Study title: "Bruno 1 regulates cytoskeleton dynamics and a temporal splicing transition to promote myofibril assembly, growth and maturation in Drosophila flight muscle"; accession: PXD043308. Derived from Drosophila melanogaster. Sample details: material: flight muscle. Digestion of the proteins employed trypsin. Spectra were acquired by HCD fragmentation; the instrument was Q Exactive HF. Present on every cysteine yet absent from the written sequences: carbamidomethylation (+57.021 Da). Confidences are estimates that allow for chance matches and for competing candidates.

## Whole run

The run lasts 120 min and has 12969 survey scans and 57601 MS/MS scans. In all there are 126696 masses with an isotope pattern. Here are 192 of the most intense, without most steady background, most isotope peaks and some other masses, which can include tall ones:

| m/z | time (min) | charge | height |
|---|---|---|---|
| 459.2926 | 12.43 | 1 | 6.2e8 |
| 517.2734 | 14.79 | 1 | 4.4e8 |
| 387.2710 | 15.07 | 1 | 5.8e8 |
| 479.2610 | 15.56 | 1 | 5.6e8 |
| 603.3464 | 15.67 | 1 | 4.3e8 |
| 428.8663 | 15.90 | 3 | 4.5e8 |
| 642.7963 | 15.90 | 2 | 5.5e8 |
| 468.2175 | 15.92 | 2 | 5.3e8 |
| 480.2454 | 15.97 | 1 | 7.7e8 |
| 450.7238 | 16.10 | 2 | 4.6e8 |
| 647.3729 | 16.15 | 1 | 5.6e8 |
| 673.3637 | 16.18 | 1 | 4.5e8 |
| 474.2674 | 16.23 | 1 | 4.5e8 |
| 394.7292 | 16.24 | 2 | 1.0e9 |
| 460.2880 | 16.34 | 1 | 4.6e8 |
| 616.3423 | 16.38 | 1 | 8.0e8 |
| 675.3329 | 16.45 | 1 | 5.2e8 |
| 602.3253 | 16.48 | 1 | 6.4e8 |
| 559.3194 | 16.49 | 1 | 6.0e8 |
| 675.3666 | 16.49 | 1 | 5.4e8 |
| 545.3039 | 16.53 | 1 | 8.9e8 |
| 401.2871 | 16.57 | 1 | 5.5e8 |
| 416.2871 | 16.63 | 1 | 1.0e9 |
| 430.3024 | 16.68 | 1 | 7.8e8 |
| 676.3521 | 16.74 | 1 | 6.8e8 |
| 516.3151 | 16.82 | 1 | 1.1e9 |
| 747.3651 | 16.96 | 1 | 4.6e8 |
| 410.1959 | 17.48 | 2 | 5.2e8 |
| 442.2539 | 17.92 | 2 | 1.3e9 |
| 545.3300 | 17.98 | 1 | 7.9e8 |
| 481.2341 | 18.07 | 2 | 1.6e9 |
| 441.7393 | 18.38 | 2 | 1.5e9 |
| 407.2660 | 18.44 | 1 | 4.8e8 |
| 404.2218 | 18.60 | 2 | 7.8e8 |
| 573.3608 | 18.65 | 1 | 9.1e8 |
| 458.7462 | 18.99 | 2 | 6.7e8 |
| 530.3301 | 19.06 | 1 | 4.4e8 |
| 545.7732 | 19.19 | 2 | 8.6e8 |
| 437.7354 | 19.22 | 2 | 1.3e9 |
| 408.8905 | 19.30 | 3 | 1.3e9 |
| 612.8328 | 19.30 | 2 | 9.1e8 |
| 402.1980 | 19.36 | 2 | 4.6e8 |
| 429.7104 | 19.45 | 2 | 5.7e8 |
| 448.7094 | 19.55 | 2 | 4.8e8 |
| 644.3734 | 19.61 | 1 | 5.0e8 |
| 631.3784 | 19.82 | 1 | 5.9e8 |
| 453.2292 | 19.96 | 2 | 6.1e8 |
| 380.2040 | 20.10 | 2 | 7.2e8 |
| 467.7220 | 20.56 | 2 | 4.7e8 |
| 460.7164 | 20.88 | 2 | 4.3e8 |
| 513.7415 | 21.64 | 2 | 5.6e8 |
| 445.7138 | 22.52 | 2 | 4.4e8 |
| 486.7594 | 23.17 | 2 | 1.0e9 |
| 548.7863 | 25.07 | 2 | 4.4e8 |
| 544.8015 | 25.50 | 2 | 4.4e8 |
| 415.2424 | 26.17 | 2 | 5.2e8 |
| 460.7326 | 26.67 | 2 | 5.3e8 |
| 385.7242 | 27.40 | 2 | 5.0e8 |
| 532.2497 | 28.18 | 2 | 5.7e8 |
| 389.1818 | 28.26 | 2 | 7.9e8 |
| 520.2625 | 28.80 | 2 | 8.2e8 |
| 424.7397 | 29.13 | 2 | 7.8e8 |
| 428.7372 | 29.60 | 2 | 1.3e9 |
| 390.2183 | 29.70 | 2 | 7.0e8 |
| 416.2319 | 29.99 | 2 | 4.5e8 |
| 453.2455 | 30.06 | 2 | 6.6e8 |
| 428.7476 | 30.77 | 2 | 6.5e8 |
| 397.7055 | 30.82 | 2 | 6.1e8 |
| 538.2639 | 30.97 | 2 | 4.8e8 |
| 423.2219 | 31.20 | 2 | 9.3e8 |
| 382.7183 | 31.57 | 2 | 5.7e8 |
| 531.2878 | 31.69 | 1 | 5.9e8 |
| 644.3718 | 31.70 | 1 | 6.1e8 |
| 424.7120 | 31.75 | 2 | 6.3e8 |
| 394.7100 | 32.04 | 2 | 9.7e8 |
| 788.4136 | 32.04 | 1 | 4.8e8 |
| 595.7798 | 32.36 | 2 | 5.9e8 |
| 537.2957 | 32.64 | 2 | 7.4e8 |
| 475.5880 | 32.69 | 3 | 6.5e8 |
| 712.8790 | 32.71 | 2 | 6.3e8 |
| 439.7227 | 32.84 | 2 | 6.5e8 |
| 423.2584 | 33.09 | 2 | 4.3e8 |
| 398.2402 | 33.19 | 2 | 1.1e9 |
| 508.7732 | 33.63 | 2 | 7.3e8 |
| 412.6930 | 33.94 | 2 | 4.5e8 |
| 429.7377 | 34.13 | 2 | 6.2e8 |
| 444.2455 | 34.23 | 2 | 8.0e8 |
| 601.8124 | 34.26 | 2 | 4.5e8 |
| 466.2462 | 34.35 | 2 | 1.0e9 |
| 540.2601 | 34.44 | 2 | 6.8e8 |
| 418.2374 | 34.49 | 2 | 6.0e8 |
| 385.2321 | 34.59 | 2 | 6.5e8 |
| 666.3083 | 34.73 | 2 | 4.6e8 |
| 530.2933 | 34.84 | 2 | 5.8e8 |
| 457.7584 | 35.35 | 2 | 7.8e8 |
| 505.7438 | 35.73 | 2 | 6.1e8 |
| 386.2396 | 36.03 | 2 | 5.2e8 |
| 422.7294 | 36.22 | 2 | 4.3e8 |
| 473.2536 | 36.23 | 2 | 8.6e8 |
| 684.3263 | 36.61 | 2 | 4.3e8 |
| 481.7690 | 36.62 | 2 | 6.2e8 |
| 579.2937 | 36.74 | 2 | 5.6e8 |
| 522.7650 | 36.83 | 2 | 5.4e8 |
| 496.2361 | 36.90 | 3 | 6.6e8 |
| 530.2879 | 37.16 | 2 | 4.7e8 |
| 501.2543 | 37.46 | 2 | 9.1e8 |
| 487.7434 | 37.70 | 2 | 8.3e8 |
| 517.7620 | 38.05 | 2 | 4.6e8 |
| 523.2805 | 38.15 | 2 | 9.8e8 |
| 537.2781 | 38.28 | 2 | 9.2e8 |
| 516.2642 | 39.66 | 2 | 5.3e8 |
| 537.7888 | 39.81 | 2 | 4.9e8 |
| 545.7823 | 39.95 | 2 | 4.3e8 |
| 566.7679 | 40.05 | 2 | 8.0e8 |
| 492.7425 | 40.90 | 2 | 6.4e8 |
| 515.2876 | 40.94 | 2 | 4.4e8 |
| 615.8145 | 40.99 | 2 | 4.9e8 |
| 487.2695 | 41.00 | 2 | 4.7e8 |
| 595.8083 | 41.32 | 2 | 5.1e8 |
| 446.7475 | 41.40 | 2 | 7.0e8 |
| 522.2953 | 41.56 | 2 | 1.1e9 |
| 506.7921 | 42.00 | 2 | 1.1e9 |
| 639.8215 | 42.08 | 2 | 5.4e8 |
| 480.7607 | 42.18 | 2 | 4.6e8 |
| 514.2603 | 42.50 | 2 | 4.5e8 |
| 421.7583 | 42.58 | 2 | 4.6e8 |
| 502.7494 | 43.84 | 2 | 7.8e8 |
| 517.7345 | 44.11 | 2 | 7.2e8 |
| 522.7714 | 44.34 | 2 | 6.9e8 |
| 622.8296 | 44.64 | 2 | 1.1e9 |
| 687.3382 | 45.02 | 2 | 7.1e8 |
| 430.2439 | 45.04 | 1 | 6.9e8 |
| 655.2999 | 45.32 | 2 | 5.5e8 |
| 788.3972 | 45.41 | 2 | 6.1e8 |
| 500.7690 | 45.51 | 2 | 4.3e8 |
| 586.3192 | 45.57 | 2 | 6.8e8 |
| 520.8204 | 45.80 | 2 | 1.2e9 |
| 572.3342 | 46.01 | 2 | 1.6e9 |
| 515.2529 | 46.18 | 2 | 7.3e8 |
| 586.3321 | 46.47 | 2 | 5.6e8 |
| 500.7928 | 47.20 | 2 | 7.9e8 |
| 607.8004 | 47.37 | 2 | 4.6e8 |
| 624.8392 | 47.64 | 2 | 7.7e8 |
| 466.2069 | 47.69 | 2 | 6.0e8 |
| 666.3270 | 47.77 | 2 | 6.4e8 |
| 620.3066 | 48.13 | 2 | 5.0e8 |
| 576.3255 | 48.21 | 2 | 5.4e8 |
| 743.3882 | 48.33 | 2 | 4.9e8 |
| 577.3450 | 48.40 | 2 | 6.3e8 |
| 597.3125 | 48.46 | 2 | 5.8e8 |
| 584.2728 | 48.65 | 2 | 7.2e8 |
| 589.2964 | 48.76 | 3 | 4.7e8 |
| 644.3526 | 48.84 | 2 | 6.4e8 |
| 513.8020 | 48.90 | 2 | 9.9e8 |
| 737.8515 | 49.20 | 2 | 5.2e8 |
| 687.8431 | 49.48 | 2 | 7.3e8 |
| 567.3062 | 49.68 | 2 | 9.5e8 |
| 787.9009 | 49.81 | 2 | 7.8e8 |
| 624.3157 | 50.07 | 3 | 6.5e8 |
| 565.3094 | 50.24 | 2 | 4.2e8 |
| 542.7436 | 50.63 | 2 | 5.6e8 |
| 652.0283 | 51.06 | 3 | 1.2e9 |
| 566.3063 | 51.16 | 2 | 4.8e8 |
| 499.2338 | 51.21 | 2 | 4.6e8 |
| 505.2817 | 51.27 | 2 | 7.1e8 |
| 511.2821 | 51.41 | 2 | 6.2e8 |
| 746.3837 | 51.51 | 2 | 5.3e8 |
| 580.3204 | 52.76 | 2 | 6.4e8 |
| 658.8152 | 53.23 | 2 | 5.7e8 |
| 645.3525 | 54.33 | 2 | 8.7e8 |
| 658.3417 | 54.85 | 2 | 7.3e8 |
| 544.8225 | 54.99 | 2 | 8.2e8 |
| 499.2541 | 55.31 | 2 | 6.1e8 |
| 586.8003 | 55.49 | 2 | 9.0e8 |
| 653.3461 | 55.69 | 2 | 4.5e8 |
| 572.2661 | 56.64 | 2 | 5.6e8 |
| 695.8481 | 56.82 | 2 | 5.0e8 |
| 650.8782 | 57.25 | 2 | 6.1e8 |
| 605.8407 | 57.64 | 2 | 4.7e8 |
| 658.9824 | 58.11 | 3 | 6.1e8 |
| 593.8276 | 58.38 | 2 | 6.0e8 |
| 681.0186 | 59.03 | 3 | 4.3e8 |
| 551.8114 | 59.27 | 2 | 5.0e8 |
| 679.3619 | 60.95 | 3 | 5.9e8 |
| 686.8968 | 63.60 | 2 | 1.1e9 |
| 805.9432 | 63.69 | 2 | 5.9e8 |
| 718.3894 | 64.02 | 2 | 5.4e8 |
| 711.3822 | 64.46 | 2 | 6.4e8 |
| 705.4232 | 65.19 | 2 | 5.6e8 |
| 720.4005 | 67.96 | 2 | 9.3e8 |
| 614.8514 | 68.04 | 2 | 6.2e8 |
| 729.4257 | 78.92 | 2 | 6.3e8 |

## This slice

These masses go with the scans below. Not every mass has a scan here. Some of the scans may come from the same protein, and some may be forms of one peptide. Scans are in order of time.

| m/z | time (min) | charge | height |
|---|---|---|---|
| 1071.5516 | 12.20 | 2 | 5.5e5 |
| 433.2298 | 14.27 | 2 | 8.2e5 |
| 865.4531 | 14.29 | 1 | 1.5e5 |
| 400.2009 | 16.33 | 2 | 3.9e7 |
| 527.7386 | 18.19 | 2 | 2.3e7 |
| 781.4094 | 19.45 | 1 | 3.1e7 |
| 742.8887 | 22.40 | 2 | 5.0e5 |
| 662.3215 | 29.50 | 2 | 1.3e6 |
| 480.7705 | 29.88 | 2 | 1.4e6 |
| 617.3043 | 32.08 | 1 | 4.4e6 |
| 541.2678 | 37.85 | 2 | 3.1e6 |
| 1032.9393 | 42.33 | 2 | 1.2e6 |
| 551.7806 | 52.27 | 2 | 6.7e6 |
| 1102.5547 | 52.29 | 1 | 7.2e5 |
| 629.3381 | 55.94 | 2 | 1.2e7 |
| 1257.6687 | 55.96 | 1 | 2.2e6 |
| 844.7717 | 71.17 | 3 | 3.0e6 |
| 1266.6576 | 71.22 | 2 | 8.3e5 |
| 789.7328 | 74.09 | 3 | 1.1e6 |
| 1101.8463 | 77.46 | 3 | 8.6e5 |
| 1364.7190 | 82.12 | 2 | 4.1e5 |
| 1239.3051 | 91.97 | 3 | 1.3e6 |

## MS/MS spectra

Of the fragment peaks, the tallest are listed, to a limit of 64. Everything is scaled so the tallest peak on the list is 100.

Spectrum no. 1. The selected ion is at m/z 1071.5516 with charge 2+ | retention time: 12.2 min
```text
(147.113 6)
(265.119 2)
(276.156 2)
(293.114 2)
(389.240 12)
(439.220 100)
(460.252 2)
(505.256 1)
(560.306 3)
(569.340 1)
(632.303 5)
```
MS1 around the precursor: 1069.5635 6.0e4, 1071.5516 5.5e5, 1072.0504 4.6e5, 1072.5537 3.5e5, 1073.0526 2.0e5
Leading candidate: no peptide assigned

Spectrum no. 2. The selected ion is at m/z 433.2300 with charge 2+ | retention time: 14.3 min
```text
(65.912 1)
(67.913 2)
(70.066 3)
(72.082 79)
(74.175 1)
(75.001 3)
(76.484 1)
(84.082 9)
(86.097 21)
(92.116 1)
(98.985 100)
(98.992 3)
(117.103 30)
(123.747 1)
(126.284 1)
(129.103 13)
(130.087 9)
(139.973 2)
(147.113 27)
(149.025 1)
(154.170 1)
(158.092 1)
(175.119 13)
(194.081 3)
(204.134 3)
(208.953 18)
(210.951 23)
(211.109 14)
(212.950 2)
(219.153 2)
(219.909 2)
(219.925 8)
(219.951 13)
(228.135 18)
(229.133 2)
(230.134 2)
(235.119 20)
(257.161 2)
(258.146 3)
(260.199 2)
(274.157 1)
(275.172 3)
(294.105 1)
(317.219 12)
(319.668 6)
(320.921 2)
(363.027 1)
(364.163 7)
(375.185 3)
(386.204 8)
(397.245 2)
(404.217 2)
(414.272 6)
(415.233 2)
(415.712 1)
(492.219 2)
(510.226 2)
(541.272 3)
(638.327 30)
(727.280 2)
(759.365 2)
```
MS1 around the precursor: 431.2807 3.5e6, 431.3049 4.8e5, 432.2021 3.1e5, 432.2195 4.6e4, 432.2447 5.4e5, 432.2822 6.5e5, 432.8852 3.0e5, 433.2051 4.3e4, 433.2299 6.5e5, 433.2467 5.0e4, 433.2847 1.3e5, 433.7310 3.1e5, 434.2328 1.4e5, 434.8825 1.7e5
Leading candidate: VQPHEQK
Confidence: confident, 98%
Source protein: Glucose-6-phosphate 1-dehydrogenase (G6pd, P12646)
Fragment ions:
```text
(65.912 1) unknown
(67.913 2) unknown
(70.066 3) imm(P)
(72.082 79) imm(V)
(74.175 1) unknown
(75.001 3) unknown
(76.484 1) unknown
(84.082 9) imm(K-NH3)
(86.097 21) unknown
(92.116 1) unknown
(98.985 100) unknown
(98.992 3) unknown
(117.103 30) unknown
(123.747 1) unknown
(126.284 1) unknown
(129.103 13) y1-H2O
(130.087 9) y1-NH3
(139.973 2) unknown
(147.113 27) y1
(149.025 1) unknown
(154.170 1) unknown
(158.092 1) unknown
(175.119 13) unknown
(194.081 3) unknown
(204.134 3) unknown
(208.953 18) unknown
(210.951 23) unknown
(211.109 14) b2-NH3
(212.950 2) unknown
(219.153 2) unknown
(219.909 2) unknown
(219.925 8) unknown
(219.951 13) unknown
(228.135 18) b2
(229.133 2) unknown
(230.134 2) unknown
(235.119 20) unknown
(257.161 2) y2-H2O
(258.146 3) y2-NH3
(260.199 2) unknown
(274.157 1) unknown
(275.172 3) y2
(294.105 1) unknown
(317.219 12) unknown
(319.668 6) y5²⁺
(320.921 2) unknown
(363.027 1) unknown
(364.163 7) internal PHE
(375.185 3) y6-NH3²⁺
(386.204 8) y3-H2O
(397.245 2) unknown
(404.217 2) y3
(414.272 6) unknown
(415.233 2) unknown
(415.712 1) unknown
(492.219 2) internal QPHE
(510.226 2) unknown
(541.272 3) y4
(638.327 30) y5
(727.280 2) unknown
(759.365 2) unknown
```

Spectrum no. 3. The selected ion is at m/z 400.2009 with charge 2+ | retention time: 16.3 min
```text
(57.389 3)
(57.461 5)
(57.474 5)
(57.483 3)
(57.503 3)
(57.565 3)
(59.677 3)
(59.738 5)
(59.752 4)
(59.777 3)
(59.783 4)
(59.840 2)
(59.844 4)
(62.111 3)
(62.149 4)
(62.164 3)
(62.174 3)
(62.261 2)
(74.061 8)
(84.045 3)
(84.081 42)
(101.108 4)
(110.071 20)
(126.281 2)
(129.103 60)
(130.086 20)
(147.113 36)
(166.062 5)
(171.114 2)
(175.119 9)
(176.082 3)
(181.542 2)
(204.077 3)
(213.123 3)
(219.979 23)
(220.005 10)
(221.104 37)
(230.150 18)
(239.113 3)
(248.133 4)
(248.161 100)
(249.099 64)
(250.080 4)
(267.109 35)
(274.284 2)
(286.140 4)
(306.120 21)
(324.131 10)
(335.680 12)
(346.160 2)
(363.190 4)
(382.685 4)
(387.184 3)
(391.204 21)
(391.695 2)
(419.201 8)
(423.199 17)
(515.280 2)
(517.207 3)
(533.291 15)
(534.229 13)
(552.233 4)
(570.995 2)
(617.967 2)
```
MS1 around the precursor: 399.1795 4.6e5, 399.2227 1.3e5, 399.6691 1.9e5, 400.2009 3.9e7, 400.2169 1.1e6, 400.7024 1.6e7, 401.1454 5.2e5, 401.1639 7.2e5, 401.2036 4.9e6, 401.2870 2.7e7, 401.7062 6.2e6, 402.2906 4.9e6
Leading candidate: EHGLDTK
Confidence: confident, 99%
Source protein: RH67738p (CG30373, Q8IGB5)
Fragment ions:
```text
(57.389 3) unknown
(57.461 5) unknown
(57.474 5) unknown
(57.483 3) unknown
(57.503 3) unknown
(57.565 3) unknown
(59.677 3) unknown
(59.738 5) unknown
(59.752 4) unknown
(59.777 3) unknown
(59.783 4) unknown
(59.840 2) unknown
(59.844 4) unknown
(62.111 3) unknown
(62.149 4) unknown
(62.164 3) unknown
(62.174 3) unknown
(62.261 2) unknown
(74.061 8) imm(T)
(84.045 3) imm(E-H2O)
(84.081 42) imm(K-NH3)
(101.108 4) imm(K)
(110.071 20) imm(H)
(126.281 2) unknown
(129.103 60) y1-H2O
(130.086 20) y1-NH3
(147.113 36) y1
(166.062 5) unknown
(171.114 2) internal GL
(175.119 9) unknown
(176.082 3) unknown
(181.542 2) unknown
(204.077 3) unknown
(213.123 3) unknown
(219.979 23) unknown
(220.005 10) unknown
(221.104 37) unknown
(230.150 18) y2-H2O
(239.113 3) a2
(248.133 4) unknown
(248.161 100) y2
(249.099 64) b2-H2O
(250.080 4) unknown
(267.109 35) b2
(274.284 2) unknown
(286.140 4) internal GLD
(306.120 21) b3-H2O
(324.131 10) b3
(335.680 12) y6²⁺
(346.160 2) y3-NH3
(363.190 4) y3
(382.685 4) unknown
(387.184 3) internal GLDT
(391.204 21) unknown
(391.695 2) unknown
(419.201 8) b4-H2O
(423.199 17) internal HGLD
(515.280 2) y5-H2O
(517.207 3) unknown
(533.291 15) y5
(534.229 13) b5-H2O
(552.233 4) unknown
(570.995 2) unknown
(617.967 2) unknown
```

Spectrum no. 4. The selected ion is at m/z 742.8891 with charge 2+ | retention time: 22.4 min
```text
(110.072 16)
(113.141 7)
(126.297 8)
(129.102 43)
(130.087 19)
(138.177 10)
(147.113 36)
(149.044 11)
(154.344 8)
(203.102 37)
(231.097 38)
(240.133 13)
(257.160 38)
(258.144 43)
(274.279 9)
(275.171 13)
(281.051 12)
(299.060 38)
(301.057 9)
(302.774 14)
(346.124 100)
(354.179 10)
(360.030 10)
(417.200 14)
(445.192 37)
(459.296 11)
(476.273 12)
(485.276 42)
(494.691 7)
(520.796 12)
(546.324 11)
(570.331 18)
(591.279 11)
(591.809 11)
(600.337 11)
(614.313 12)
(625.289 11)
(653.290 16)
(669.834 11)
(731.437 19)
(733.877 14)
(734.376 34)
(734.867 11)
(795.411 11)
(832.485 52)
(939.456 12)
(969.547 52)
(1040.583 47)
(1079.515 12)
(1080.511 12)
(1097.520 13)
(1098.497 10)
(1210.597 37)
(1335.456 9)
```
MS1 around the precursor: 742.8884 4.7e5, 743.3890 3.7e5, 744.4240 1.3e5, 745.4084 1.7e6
Leading candidate: unidentified

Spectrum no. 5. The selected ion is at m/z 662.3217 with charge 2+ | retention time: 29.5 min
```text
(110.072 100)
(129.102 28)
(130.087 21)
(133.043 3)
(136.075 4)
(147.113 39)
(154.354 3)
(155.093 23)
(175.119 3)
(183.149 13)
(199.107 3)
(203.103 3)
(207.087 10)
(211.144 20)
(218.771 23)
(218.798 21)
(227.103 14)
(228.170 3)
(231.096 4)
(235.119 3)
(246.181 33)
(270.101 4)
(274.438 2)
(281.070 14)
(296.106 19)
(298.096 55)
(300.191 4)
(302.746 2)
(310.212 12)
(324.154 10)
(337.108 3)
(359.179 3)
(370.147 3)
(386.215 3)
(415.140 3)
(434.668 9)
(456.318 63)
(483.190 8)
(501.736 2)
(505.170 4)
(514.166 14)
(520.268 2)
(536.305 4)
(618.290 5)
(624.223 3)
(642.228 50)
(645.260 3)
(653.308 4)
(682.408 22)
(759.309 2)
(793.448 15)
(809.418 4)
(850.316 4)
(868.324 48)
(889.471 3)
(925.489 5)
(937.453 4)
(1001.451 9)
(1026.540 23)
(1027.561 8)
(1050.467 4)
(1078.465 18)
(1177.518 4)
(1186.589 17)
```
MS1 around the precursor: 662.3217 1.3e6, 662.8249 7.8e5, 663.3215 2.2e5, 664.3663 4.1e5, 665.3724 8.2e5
Leading candidate: HCTDQPEPLVK
Confidence: confident, 99%
Source protein: Atypical protein kinase C (aPKC, A1Z9X0)
Fragment ions:
```text
(110.072 100) imm(H)
(129.102 28) y1-H2O
(130.087 21) y1-NH3
(133.043 3) imm(C(cam))
(136.075 4) unknown
(147.113 39) y1
(154.354 3) unknown
(155.093 23) unknown
(175.119 3) unknown
(183.149 13) internal PL-CO
(199.107 3) internal PE-CO
(203.103 3) unknown
(207.087 10) unknown
(211.144 20) internal PL
(218.771 23) unknown
(218.798 21) unknown
(227.103 14) internal PE
(228.170 3) y2-H2O
(231.096 4) unknown
(235.119 3) unknown
(246.181 33) y2
(270.101 4) a2
(274.438 2) unknown
(281.070 14) unknown
(296.106 19) unknown
(298.096 55) b2
(300.191 4) unknown
(302.746 2) unknown
(310.212 12) internal PLV
(324.154 10) internal PEP
(337.108 3) unknown
(359.179 3) unknown
(370.147 3) b6²⁺
(386.215 3) unknown
(415.140 3) unknown
(434.668 9) b7²⁺
(456.318 63) y4
(483.190 8) b8²⁺
(501.736 2) unknown
(505.170 4) internal CTDQ
(514.166 14) b4
(520.268 2) unknown
(536.305 4) internal PEPLV
(618.290 5) unknown
(624.223 3) b5-H2O
(642.228 50) b5
(645.260 3) unknown
(653.308 4) p-H2O²⁺
(682.408 22) y6
(759.309 2) unknown
(793.448 15) y7-NH3
(809.418 4) unknown
(850.316 4) b7-H2O
(868.324 48) b7
(889.471 3) unknown
(925.489 5) y8
(937.453 4) unknown
(1001.451 9) unknown
(1026.540 23) y9
(1027.561 8) unknown
(1050.467 4) a9
(1078.465 18) b9
(1177.518 4) b10
(1186.589 17) y10
```

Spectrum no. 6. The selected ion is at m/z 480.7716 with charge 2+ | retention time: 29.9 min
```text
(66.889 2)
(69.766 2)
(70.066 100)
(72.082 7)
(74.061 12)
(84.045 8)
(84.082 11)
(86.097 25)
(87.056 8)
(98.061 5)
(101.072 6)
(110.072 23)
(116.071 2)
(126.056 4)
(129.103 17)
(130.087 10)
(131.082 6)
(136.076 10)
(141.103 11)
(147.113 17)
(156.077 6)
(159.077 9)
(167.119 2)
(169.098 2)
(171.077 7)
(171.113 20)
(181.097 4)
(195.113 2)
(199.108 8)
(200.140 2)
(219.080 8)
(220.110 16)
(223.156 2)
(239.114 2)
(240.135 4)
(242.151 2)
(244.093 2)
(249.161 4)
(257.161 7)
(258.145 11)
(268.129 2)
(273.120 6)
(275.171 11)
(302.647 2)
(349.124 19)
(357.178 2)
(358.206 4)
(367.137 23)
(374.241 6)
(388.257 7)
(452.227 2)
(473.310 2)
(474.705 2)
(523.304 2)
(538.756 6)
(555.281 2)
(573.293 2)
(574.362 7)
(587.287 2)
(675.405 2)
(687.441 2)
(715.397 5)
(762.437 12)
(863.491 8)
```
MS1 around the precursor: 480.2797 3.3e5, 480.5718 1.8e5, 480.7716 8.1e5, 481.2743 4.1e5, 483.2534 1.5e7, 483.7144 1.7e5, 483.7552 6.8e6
Leading candidate: PTSSSILQK
Confidence: confident, 99%
Source protein: peptidyl-tRNA hydrolase (Dmel\CG17327, Q9VG06)
Fragment ions:
```text
(66.889 2) unknown
(69.766 2) unknown
(70.066 100) imm(P)
(72.082 7) unknown
(74.061 12) imm(T)
(84.045 8) imm(Q-NH3)
(84.082 11) imm(K-NH3)
(86.097 25) imm(L/I)
(87.056 8) unknown
(98.061 5) unknown
(101.072 6) imm(Q)
(110.072 23) unknown
(116.071 2) unknown
(126.056 4) unknown
(129.103 17) y1-H2O
(130.087 10) y1-NH3
(131.082 6) unknown
(136.076 10) unknown
(141.103 11) unknown
(147.113 17) y1
(156.077 6) unknown
(159.077 9) unknown
(167.119 2) unknown
(169.098 2) unknown
(171.077 7) unknown
(171.113 20) a2
(181.097 4) b2-H2O
(195.113 2) unknown
(199.108 8) b2
(200.140 2) unknown
(219.080 8) unknown
(220.110 16) unknown
(223.156 2) unknown
(239.114 2) unknown
(240.135 4) unknown
(242.151 2) internal LQ
(244.093 2) unknown
(249.161 4) unknown
(257.161 7) y2-H2O
(258.145 11) a3
(268.129 2) b3-H2O
(273.120 6) unknown
(275.171 11) y2
(302.647 2) unknown
(349.124 19) unknown
(357.178 2) unknown
(358.206 4) unknown
(367.137 23) unknown
(374.241 6) unknown
(388.257 7) y3
(452.227 2) unknown
(473.310 2) unknown
(474.705 2) unknown
(523.304 2) unknown
(538.756 6) unknown
(555.281 2) b6-H2O
(573.293 2) b6
(574.362 7) unknown
(587.287 2) unknown
(675.405 2) y6
(687.441 2) unknown
(715.397 5) unknown
(762.437 12) y7
(863.491 8) y8
```

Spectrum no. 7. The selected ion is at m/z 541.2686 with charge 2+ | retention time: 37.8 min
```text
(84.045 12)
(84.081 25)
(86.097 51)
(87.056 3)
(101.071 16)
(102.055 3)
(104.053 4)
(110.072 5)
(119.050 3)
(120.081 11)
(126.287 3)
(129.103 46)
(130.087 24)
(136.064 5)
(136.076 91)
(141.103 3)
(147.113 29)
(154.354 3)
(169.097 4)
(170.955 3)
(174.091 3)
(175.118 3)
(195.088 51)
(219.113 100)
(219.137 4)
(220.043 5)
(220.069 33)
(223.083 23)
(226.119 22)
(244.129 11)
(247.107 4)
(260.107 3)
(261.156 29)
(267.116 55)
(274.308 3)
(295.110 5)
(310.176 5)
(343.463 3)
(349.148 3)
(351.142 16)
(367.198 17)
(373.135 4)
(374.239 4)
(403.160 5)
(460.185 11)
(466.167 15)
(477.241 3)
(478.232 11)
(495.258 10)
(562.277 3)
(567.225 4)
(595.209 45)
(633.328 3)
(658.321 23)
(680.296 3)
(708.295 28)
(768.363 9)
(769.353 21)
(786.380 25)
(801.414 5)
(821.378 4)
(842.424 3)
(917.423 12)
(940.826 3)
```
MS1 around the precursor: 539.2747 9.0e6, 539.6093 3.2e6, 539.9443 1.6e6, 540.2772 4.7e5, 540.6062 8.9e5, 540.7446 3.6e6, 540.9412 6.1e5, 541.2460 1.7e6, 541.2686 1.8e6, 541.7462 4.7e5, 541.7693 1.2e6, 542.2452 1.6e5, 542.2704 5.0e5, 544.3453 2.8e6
Leading candidate: AFTEMQINK
Confidence: tentative, 50%
Source protein: GEO07746p1 (Pfdn1, Q9VMH8), if the peptide is right
Fragment ions:
```text
(84.045 12) imm(E-H2O)
(84.081 25) imm(K-NH3)
(86.097 51) imm(L/I)
(87.056 3) imm(N)
(101.071 16) imm(Q)
(102.055 3) imm(E)
(104.053 4) imm(M)
(110.072 5) unknown
(119.050 3) unknown
(120.081 11) imm(F)
(126.287 3) unknown
(129.103 46) y1-H2O
(130.087 24) y1-NH3
(136.064 5) unknown
(136.076 91) unknown
(141.103 3) unknown
(147.113 29) y1
(154.354 3) unknown
(169.097 4) unknown
(170.955 3) unknown
(174.091 3) unknown
(175.118 3) unknown
(195.088 51) unknown
(219.113 100) b2
(219.137 4) unknown
(220.043 5) unknown
(220.069 33) unknown
(223.083 23) unknown
(226.119 22) unknown
(244.129 11) y2-NH3
(247.107 4) unknown
(260.107 3) unknown
(261.156 29) y2
(267.116 55) unknown
(274.308 3) unknown
(295.110 5) unknown
(310.176 5) unknown
(343.463 3) unknown
(349.148 3) unknown
(351.142 16) unknown
(367.198 17) unknown
(373.135 4) unknown
(374.239 4) y3
(403.160 5) unknown
(460.185 11) unknown
(466.167 15) unknown
(477.241 3) unknown
(478.232 11) unknown
(495.258 10) unknown
(562.277 3) unknown
(567.225 4) unknown
(595.209 45) unknown
(633.328 3) y5
(658.321 23) unknown
(680.296 3) unknown
(708.295 28) b6
(768.363 9) unknown
(769.353 21) unknown
(786.380 25) unknown
(801.414 5) unknown
(821.378 4) b7
(842.424 3) unknown
(917.423 12) b8-H2O
(940.826 3) unknown
```
Likely also present: YMQYQGYK, charge 2, m/z 540.74; its peaks: b2 = 295.110; y2 = 310.176; y3 = 367.198; y4 = 495.258; y5 = 658.321; y6 = 786.380

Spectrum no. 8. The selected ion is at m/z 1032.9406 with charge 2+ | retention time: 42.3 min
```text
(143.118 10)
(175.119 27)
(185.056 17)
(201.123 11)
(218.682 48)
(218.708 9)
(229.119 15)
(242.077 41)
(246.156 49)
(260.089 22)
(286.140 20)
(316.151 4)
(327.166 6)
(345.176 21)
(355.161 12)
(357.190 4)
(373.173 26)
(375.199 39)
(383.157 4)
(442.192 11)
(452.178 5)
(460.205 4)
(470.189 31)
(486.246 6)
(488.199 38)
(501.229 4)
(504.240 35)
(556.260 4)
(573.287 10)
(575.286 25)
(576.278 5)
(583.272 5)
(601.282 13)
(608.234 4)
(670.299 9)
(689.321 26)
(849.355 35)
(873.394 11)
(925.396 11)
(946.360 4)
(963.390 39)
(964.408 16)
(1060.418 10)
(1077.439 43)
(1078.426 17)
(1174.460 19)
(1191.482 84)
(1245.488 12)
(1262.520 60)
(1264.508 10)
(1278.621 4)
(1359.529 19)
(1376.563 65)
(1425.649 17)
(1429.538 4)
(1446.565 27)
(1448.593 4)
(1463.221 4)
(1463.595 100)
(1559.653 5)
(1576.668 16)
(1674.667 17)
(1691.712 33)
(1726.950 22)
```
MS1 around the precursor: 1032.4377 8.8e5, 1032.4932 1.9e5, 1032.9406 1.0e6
Leading candidate: DSGIDLSNANNNCNAEEAR picked at isotope +1
Confidence: confident, 99%
Source protein: FI16623p1 (Dmel\CG15653, Q9W2M9)
Fragment ions:
```text
(143.118 10) unknown
(175.119 27) y1
(185.056 17) b2-H2O
(201.123 11) internal LS
(218.682 48) unknown
(218.708 9) unknown
(229.119 15) internal ID
(242.077 41) b3-H2O
(246.156 49) y2
(260.089 22) b3
(286.140 20) internal GID
(316.151 4) internal DLS
(327.166 6) unknown
(345.176 21) a4
(355.161 12) b4-H2O
(357.190 4) y3-H2O
(373.173 26) b4
(375.199 39) y3
(383.157 4) unknown
(442.192 11) unknown
(452.178 5) unknown
(460.205 4) a5
(470.189 31) b5-H2O
(486.246 6) unknown
(488.199 38) b5
(501.229 4) unknown
(504.240 35) y4
(556.260 4) unknown
(573.287 10) a6
(575.286 25) unknown
(576.278 5) unknown
(583.272 5) b6-H2O
(601.282 13) b6
(608.234 4) unknown
(670.299 9) b7-H2O
(689.321 26) y6
(849.355 35) y7
(873.394 11) b9
(925.396 11) unknown
(946.360 4) y8-NH3
(963.390 39) y8
(964.408 16) unknown
(1060.418 10) y9-NH3
(1077.439 43) y9
(1078.426 17) unknown
(1174.460 19) y10-NH3
(1191.482 84) y10
(1245.488 12) y11-NH3
(1262.520 60) y11
(1264.508 10) unknown
(1278.621 4) unknown
(1359.529 19) y12-NH3
(1376.563 65) y12
(1425.649 17) unknown
(1429.538 4) unknown
(1446.565 27) y13-NH3
(1448.593 4) unknown
(1463.221 4) unknown
(1463.595 100) y13
(1559.653 5) y14-NH3
(1576.668 16) y14
(1674.667 17) y15-NH3
(1691.712 33) y15
(1726.950 22) unknown
```

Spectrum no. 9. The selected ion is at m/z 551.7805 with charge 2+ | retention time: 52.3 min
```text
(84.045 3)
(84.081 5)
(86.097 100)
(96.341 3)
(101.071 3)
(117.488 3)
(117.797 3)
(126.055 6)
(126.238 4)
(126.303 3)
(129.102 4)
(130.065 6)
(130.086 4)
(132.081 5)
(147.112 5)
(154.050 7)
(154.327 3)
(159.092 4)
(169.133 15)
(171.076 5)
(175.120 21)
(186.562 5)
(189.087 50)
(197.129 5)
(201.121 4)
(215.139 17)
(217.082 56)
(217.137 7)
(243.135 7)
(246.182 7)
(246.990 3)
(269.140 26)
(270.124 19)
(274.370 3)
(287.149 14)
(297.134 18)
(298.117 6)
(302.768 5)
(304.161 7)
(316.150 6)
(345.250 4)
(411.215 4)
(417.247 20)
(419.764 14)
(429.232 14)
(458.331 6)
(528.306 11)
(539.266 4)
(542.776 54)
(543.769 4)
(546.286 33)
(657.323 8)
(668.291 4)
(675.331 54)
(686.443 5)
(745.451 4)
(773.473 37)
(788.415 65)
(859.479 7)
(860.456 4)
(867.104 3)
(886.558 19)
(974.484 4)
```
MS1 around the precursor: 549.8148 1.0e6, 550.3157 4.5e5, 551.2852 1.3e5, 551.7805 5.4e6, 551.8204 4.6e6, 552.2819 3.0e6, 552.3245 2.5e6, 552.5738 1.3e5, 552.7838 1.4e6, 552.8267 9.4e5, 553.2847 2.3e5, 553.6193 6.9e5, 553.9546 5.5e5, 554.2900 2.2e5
Leading candidate: QWLEEIER
Confidence: confident, 99%
Source protein: FI01544p (Rab1, O18332)
Fragment ions:
```text
(84.045 3) imm(E-H2O)
(84.081 5) unknown
(86.097 100) imm(L/I)
(96.341 3) unknown
(101.071 3) a1
(117.488 3) unknown
(117.797 3) unknown
(126.055 6) unknown
(126.238 4) unknown
(126.303 3) unknown
(129.102 4) unknown
(130.065 6) unknown
(130.086 4) unknown
(132.081 5) unknown
(147.112 5) unknown
(154.050 7) unknown
(154.327 3) unknown
(159.092 4) imm(W)
(169.133 15) unknown
(171.076 5) unknown
(175.120 21) y1
(186.562 5) unknown
(189.087 50) unknown
(197.129 5) unknown
(201.121 4) unknown
(215.139 17) internal LE-CO
(217.082 56) unknown
(217.137 7) unknown
(243.135 7) internal LE
(246.182 7) unknown
(246.990 3) unknown
(269.140 26) unknown
(270.124 19) unknown
(274.370 3) unknown
(287.149 14) a2
(297.134 18) b2-H2O
(298.117 6) b2-NH3
(302.768 5) unknown
(304.161 7) y2
(316.150 6) unknown
(345.250 4) unknown
(411.215 4) unknown
(417.247 20) y3
(419.764 14) unknown
(429.232 14) unknown
(458.331 6) unknown
(528.306 11) unknown
(539.266 4) b4-H2O
(542.776 54) p-H2O²⁺
(543.769 4) unknown
(546.286 33) y4
(657.323 8) y5-H2O
(668.291 4) b5-H2O
(675.331 54) y5
(686.443 5) unknown
(745.451 4) unknown
(773.473 37) unknown
(788.415 65) y6
(859.479 7) unknown
(860.456 4) unknown
(867.104 3) unknown
(886.558 19) unknown
(974.484 4) y7
```
Likely also present: SEISEVLVVK, charge 2, m/z 551.82; its peaks: y1 = 147.112; b2 = 217.082; y2 = 246.182; y3 = 345.250; y4 = 458.331; y6 = 686.443; y7 = 773.473; y8 = 886.558

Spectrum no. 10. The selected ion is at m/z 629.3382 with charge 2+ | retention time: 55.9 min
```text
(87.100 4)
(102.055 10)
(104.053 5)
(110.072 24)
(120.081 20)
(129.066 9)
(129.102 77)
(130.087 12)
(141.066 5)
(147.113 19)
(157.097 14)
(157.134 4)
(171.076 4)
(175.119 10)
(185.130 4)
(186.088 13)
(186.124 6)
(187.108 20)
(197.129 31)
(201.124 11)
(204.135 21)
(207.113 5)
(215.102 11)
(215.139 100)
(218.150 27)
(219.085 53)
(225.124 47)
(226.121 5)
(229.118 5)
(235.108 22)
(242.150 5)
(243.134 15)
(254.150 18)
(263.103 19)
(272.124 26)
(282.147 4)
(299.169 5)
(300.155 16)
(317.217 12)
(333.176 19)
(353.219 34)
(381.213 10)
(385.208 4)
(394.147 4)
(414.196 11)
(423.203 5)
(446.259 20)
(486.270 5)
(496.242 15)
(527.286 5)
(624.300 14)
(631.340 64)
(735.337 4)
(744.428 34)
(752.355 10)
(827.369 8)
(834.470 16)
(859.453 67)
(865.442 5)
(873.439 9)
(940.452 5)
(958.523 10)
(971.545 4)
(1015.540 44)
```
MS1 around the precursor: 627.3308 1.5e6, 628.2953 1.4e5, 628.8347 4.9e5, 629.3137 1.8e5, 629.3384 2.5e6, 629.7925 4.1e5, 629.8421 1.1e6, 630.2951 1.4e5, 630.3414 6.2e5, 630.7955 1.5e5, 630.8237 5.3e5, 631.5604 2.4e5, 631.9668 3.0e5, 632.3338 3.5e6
Leading candidate: ELGVDLGQLDAK
Confidence: confident, 99%
Source protein: RH67738p (CG30373, Q8IGB5)
Fragment ions:
```text
(87.100 4) unknown
(102.055 10) a1
(104.053 5) unknown
(110.072 24) unknown
(120.081 20) unknown
(129.066 9) unknown
(129.102 77) y1-H2O
(130.087 12) y1-NH3
(141.066 5) unknown
(147.113 19) y1
(157.097 14) internal GV
(157.134 4) unknown
(171.076 4) unknown
(175.119 10) unknown
(185.130 4) unknown
(186.088 13) internal GQ
(186.124 6) unknown
(187.108 20) internal VD-CO
(197.129 31) unknown
(201.124 11) y2-NH3
(204.135 21) unknown
(207.113 5) unknown
(215.102 11) internal VD
(215.139 100) a2
(218.150 27) y2
(219.085 53) unknown
(225.124 47) b2-H2O
(226.121 5) unknown
(229.118 5) internal DL
(235.108 22) unknown
(242.150 5) internal QL
(243.134 15) b2
(254.150 18) unknown
(263.103 19) unknown
(272.124 26) internal GVD
(282.147 4) b3-H2O
(299.169 5) internal LGQ
(300.155 16) b3
(317.217 12) unknown
(333.176 19) y3
(353.219 34) unknown
(381.213 10) b4-H2O
(385.208 4) internal LGVD
(394.147 4) unknown
(414.196 11) internal DLGQ
(423.203 5) unknown
(446.259 20) y4
(486.270 5) unknown
(496.242 15) b5-H2O
(527.286 5) unknown
(624.300 14) unknown
(631.340 64) y6
(735.337 4) unknown
(744.428 34) y7
(752.355 10) unknown
(827.369 8) unknown
(834.470 16) unknown
(859.453 67) y8
(865.442 5) unknown
(873.439 9) unknown
(940.452 5) unknown
(958.523 10) y9
(971.545 4) unknown
(1015.540 44) y10
```

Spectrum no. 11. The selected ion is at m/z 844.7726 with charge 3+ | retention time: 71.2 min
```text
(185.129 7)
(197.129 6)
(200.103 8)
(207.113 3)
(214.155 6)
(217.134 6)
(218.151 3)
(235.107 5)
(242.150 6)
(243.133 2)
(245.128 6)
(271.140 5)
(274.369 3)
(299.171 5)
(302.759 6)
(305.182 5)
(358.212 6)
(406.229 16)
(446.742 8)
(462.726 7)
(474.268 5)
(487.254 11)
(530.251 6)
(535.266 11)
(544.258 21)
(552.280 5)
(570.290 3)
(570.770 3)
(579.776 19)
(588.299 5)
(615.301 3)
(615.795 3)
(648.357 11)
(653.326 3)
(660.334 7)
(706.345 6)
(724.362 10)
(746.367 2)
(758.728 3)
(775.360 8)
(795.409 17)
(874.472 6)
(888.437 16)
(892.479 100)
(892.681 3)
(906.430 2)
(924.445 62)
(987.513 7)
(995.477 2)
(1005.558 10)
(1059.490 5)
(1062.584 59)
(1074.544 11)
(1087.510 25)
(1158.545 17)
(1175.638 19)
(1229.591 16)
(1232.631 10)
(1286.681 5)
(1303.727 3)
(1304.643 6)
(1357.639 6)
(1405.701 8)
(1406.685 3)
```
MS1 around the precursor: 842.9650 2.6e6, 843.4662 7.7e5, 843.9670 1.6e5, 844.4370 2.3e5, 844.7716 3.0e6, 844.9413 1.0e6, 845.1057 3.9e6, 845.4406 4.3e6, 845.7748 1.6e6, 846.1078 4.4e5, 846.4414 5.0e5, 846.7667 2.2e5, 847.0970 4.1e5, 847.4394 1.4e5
Leading candidate: VVDHTTAAEYAAQLGIPFLETSAK
Confidence: confident, 99%
Source protein: FI01544p (Rab1, O18332)
Fragment ions:
```text
(185.129 7) unknown
(197.129 6) unknown
(200.103 8) internal AQ
(207.113 3) internal YA-CO
(214.155 6) internal QL-CO
(217.134 6) internal PF-CO
(218.151 3) y2
(235.107 5) internal YA
(242.150 6) internal QL
(243.133 2) internal LE
(245.128 6) internal PF
(271.140 5) internal AAQ
(274.369 3) unknown
(299.171 5) internal QLG
(302.759 6) unknown
(305.182 5) y3
(358.212 6) internal IPF
(406.229 16) y4
(446.742 8) y8²⁺
(462.726 7) b9²⁺
(474.268 5) unknown
(487.254 11) internal PFLE
(530.251 6) unknown
(535.266 11) y5
(544.258 21) b10²⁺
(552.280 5) b5
(570.290 3) unknown
(570.770 3) b11-H2O²⁺
(579.776 19) b11²⁺
(588.299 5) unknown
(615.301 3) b12²⁺
(615.795 3) unknown
(648.357 11) y6
(653.326 3) b6
(660.334 7) unknown
(706.345 6) b7-H2O
(724.362 10) b7
(746.367 2) unknown
(758.728 3) unknown
(775.360 8) unknown
(795.409 17) b8
(874.472 6) y8-H2O
(888.437 16) unknown
(892.479 100) y8
(892.681 3) unknown
(906.430 2) b9-H2O
(924.445 62) b9
(987.513 7) unknown
(995.477 2) unknown
(1005.558 10) y9
(1059.490 5) unknown
(1062.584 59) y10
(1074.544 11) unknown
(1087.510 25) b10
(1158.545 17) b11
(1175.638 19) unknown
(1229.591 16) b12
(1232.631 10) unknown
(1286.681 5) unknown
(1303.727 3) y12
(1304.643 6) unknown
(1357.639 6) b13
(1405.701 8) unknown
(1406.685 3) unknown
```

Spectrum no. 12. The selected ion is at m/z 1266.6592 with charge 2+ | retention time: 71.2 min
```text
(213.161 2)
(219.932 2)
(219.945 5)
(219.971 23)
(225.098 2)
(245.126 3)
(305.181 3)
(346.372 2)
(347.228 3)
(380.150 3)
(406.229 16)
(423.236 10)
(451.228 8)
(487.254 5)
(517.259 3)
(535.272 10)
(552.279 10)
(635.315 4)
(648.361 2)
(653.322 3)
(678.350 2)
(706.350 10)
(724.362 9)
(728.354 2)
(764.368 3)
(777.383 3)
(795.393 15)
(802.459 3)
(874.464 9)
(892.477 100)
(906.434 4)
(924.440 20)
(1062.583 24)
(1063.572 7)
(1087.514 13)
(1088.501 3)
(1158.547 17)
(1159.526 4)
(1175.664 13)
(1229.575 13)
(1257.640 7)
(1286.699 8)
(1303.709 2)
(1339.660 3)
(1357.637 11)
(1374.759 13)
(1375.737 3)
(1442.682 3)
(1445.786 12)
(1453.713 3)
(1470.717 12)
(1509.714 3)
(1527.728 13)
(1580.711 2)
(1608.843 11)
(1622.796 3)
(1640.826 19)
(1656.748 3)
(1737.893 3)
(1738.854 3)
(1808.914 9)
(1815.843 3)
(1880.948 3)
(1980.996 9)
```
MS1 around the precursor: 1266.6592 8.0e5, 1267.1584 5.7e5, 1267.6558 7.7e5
Same neutral mass as scan 11, in a different charge state and at about the same time. Recurring here: scan 11's b13, y3, y4, y5, y6, y8, y10 and y12.
Leading candidate: VVDHTTAAEYAAQLGIPFLETSAK
Confidence: confident, 99%
Source protein: FI01544p (Rab1, O18332)
Fragment ions:
```text
(213.161 2) unknown
(219.932 2) unknown
(219.945 5) unknown
(219.971 23) unknown
(225.098 2) unknown
(245.126 3) internal PF
(305.181 3) y3
(346.372 2) unknown
(347.228 3) unknown
(380.150 3) unknown
(406.229 16) y4
(423.236 10) a4
(451.228 8) b4
(487.254 5) internal PFLE
(517.259 3) y5-H2O
(535.272 10) y5
(552.279 10) b5
(635.315 4) b6-H2O
(648.361 2) y6
(653.322 3) b6
(678.350 2) unknown
(706.350 10) b7-H2O
(724.362 9) b7
(728.354 2) unknown
(764.368 3) b15²⁺
(777.383 3) b8-H2O
(795.393 15) b8
(802.459 3) unknown
(874.464 9) y8-H2O
(892.477 100) y8
(906.434 4) b9-H2O
(924.440 20) b9
(1062.583 24) y10
(1063.572 7) unknown
(1087.514 13) b10
(1088.501 3) unknown
(1158.547 17) b11
(1159.526 4) unknown
(1175.664 13) y11
(1229.575 13) b12
(1257.640 7) p-H2O²⁺
(1286.699 8) y12-NH3
(1303.709 2) y12
(1339.660 3) unknown
(1357.637 11) b13
(1374.759 13) y13
(1375.737 3) unknown
(1442.682 3) unknown
(1445.786 12) y14
(1453.713 3) b14-NH3
(1470.717 12) b14
(1509.714 3) b15-H2O
(1527.728 13) b15
(1580.711 2) unknown
(1608.843 11) y15
(1622.796 3) b16-H2O
(1640.826 19) b16
(1656.748 3) unknown
(1737.893 3) b17
(1738.854 3) unknown
(1808.914 9) y17
(1815.843 3) unknown
(1880.948 3) unknown
(1980.996 9) y19
```

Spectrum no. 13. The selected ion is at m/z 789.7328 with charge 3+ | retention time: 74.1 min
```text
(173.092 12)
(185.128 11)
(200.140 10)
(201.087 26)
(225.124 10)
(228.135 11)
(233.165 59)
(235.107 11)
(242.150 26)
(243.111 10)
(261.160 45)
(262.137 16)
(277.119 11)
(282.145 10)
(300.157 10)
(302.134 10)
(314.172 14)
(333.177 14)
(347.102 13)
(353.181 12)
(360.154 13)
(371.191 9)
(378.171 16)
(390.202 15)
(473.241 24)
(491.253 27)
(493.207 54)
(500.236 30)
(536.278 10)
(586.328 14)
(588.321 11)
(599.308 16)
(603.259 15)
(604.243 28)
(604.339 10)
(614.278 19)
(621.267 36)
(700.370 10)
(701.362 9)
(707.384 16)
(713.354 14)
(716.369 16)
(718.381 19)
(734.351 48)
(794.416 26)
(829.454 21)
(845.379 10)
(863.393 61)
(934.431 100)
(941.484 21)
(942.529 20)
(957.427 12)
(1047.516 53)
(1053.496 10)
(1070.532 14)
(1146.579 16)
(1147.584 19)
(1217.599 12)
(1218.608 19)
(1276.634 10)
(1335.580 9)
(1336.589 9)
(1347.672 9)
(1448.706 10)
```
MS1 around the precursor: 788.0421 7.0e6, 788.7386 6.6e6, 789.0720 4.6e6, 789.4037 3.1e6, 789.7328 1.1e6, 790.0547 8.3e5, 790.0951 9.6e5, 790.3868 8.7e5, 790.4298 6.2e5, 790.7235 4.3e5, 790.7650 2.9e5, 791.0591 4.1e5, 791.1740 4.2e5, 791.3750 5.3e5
Leading candidate: none found
Part of the spectrum fits: IFETINPTTAEVIAEIQCADK, charge 3, m/z 788.40; its peaks: b2 = 261.160; y3 = 333.177; b3 = 390.202; b4 = 491.253; y4 = 493.207; b5 = 604.339; y5 = 621.267; b6 = 718.381; y6 = 734.351; y7 = 863.393; y8 = 934.431; y9 = 1047.516; y10 = 1146.579; b11 = 1217.599

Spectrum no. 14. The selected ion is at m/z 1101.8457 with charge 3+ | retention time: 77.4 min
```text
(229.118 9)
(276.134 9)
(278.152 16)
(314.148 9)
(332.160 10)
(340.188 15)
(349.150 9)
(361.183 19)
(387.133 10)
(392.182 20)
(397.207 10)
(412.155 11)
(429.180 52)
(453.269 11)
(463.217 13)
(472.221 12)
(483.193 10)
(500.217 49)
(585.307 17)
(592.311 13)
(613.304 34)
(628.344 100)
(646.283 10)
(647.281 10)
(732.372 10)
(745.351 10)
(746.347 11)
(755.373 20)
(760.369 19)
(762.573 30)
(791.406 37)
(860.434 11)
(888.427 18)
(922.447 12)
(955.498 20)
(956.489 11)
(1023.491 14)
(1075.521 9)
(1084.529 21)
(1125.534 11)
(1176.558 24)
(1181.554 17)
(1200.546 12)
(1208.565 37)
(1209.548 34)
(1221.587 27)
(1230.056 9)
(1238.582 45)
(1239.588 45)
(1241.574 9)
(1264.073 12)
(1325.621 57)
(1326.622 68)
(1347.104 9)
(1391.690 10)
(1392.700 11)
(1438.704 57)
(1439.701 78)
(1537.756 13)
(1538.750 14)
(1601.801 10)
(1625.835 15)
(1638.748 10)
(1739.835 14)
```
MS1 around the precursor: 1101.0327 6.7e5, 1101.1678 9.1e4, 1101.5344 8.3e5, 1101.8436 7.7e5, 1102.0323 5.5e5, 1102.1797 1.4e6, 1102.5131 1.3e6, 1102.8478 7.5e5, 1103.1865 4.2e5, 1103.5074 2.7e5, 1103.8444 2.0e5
Leading candidate: CPELLFQPSFLGM(ox)ESCGIHETVYNSIMK
Confidence: tentative, 40%
Fragment ions:
```text
(229.118 9) unknown
(276.134 9) unknown
(278.152 16) y2
(314.148 9) internal PSF-H2O
(332.160 10) internal PSF
(340.188 15) internal PEL
(349.150 9) unknown
(361.183 19) unknown
(387.133 10) b3
(392.182 20) unknown
(397.207 10) unknown
(412.155 11) unknown
(429.180 52) unknown
(453.269 11) internal PELL
(463.217 13) unknown
(472.221 12) a4
(483.193 10) unknown
(500.217 49) b4
(585.307 17) a5
(592.311 13) y5
(613.304 34) b5
(628.344 100) unknown
(646.283 10) unknown
(647.281 10) unknown
(732.372 10) a6
(745.351 10) unknown
(746.347 11) unknown
(755.373 20) y6
(760.369 19) b6
(762.573 30) unknown
(791.406 37) unknown
(860.434 11) a7
(888.427 18) b7
(922.447 12) unknown
(955.498 20) y8
(956.489 11) unknown
(1023.491 14) unknown
(1075.521 9) unknown
(1084.529 21) y9
(1125.534 11) unknown
(1176.558 24) y21-CH4SO²⁺
(1181.554 17) unknown
(1200.546 12) unknown
(1208.565 37) y21²⁺
(1209.548 34) unknown
(1221.587 27) y10
(1230.056 9) unknown
(1238.582 45) unknown
(1239.588 45) unknown
(1241.574 9) unknown
(1264.073 12) y22-NH3²⁺
(1325.621 57) unknown
(1326.622 68) unknown
(1347.104 9) unknown
(1391.690 10) y12
(1392.700 11) y12 13C
(1438.704 57) unknown
(1439.701 78) unknown
(1537.756 13) unknown
(1538.750 14) unknown
(1601.801 10) unknown
(1625.835 15) unknown
(1638.748 10) y14
(1739.835 14) unknown
```

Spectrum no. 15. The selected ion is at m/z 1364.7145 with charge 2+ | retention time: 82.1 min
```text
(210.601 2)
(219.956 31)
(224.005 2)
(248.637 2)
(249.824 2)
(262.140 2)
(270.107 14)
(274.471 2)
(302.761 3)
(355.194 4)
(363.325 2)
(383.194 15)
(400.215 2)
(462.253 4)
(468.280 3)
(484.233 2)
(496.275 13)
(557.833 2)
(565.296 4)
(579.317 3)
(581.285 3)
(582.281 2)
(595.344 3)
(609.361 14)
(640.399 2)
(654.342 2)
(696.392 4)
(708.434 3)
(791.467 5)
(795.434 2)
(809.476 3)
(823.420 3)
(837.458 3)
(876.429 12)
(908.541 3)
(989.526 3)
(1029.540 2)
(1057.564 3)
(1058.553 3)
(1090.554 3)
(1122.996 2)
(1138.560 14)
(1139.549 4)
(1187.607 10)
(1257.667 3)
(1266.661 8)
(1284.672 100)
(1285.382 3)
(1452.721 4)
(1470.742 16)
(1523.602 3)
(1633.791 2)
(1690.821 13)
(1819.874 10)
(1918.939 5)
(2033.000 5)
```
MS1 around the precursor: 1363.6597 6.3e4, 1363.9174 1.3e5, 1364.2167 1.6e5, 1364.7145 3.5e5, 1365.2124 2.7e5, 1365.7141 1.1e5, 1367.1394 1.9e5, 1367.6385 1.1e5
Leading candidate: VTPGDIILVEGYWPPTIGDEISLDK picked at isotope +1
Confidence: confident, 98%
Source protein: Large ribosomal subunit protein bL21m (mRpL21, Q9VVX4)
Fragment ions:
```text
(210.601 2) unknown
(219.956 31) unknown
(224.005 2) unknown
(248.637 2) unknown
(249.824 2) unknown
(262.140 2) y2
(270.107 14) internal PGD
(274.471 2) unknown
(302.761 3) unknown
(355.194 4) b4
(363.325 2) unknown
(383.194 15) internal PGDI
(400.215 2) unknown
(462.253 4) y4
(468.280 3) unknown
(484.233 2) unknown
(496.275 13) internal PGDII
(557.833 2) unknown
(565.296 4) b6-H2O
(579.317 3) unknown
(581.285 3) unknown
(582.281 2) unknown
(595.344 3) unknown
(609.361 14) internal PGDIIL
(640.399 2) unknown
(654.342 2) unknown
(696.392 4) b7
(708.434 3) unknown
(791.467 5) b8-H2O
(795.434 2) unknown
(809.476 3) b8
(823.420 3) unknown
(837.458 3) unknown
(876.429 12) y8
(908.541 3) b9
(989.526 3) y9
(1029.540 2) unknown
(1057.564 3) unknown
(1058.553 3) unknown
(1090.554 3) y10
(1122.996 2) unknown
(1138.560 14) unknown
(1139.549 4) unknown
(1187.607 10) y11
(1257.667 3) b12
(1266.661 8) y12-H2O
(1284.672 100) y12
(1285.382 3) unknown
(1452.721 4) y13-H2O
(1470.742 16) y13
(1523.602 3) unknown
(1633.791 2) y14
(1690.821 13) y15
(1819.874 10) y16
(1918.939 5) y17
(2033.000 5) unknown
```

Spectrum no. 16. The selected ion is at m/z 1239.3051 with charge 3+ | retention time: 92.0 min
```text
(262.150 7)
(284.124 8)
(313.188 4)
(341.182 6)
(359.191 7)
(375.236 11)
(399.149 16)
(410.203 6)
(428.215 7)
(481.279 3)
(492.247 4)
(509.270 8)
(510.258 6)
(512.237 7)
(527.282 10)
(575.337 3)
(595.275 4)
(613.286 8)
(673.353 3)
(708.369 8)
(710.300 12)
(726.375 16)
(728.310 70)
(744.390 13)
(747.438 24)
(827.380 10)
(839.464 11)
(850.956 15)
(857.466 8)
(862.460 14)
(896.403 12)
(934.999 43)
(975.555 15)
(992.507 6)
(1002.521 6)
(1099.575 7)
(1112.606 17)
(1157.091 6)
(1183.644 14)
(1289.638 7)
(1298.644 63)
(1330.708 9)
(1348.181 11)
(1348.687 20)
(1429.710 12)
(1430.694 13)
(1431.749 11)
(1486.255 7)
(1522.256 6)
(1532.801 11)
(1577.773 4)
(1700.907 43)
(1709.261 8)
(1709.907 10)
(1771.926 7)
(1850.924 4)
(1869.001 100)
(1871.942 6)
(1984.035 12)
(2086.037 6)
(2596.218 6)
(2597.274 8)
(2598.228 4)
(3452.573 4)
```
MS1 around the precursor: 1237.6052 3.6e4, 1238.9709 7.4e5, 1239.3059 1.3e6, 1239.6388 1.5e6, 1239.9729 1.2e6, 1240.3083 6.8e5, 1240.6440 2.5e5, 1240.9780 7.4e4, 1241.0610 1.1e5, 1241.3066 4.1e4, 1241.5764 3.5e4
Leading candidate: none found
Part of the spectrum fits: GSITSVQAIYVPADDLTDPAPATTFAHLDATTVLSR, charge 3, m/z 1238.97; its peaks: y2 = 262.150; b4 = 359.191; y3 = 375.236; b7 = 673.353; b8 = 744.390; y7 = 747.438; y8 = 862.460; y10 = 1112.606; y11 = 1183.644; y12 = 1330.708; y14 = 1532.801; y16 = 1700.907; y17 = 1771.926

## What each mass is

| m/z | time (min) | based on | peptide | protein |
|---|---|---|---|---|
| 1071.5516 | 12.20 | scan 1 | unknown | - |
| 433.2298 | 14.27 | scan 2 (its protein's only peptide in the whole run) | VQPHEQK | G6pd (rests on one peptide) |
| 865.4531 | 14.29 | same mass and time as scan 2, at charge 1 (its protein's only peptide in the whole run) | VQPHEQK | G6pd (rests on one peptide) |
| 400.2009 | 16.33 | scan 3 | EHGLDTK | RH67738p (Q8IGB5) |
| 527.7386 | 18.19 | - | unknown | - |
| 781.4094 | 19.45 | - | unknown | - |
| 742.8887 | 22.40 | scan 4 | unknown | - |
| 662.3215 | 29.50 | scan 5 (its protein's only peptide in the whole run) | HCTDQPEPLVK | aPKC (rests on one peptide) |
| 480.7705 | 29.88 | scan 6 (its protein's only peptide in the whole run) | PTSSSILQK | peptidyl-tRNA hydrolase (Q9VG06) (rests on one peptide) |
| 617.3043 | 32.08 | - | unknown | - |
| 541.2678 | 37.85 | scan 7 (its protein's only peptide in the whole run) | AFTEMQINK (only a guess) | Pfdn1, if the peptide is right (rests on one peptide) |
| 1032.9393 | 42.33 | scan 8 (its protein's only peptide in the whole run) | DSGIDLSNANNNCNAEEAR picked at isotope +1 | FI16623p1 (Q9W2M9) (rests on one peptide) |
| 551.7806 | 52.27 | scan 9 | QWLEEIER | Rab1 |
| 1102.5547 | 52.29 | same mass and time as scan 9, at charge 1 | QWLEEIER | Rab1 |
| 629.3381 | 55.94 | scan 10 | ELGVDLGQLDAK | RH67738p (Q8IGB5) |
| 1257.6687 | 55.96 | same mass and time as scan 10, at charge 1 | ELGVDLGQLDAK | RH67738p (Q8IGB5) |
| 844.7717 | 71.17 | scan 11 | VVDHTTAAEYAAQLGIPFLETSAK | Rab1 |
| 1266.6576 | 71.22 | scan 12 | VVDHTTAAEYAAQLGIPFLETSAK | Rab1 |
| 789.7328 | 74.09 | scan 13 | unknown | - |
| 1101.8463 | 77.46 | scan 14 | CPELLFQPSFLGM(ox)ESCGIHETVYNSIMK (only a guess) | - |
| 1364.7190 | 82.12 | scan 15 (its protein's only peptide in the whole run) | VTPGDIILVEGYWPPTIGDEISLDK picked at isotope +1 | mRpL21 (rests on one peptide) |
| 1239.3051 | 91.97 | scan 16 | unknown | - |

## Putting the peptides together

- Scans 3 and 10: 2 peptides of RH67738p (CG30373, Q8IGB5). These scans cover residues 150-156 and 164-175 of its 179 residues.
- Scans 9, 11 and 12: 2 peptides of FI01544p (Rab1, O18332). These scans cover residues 104-111 and 133-156 of its 205 residues.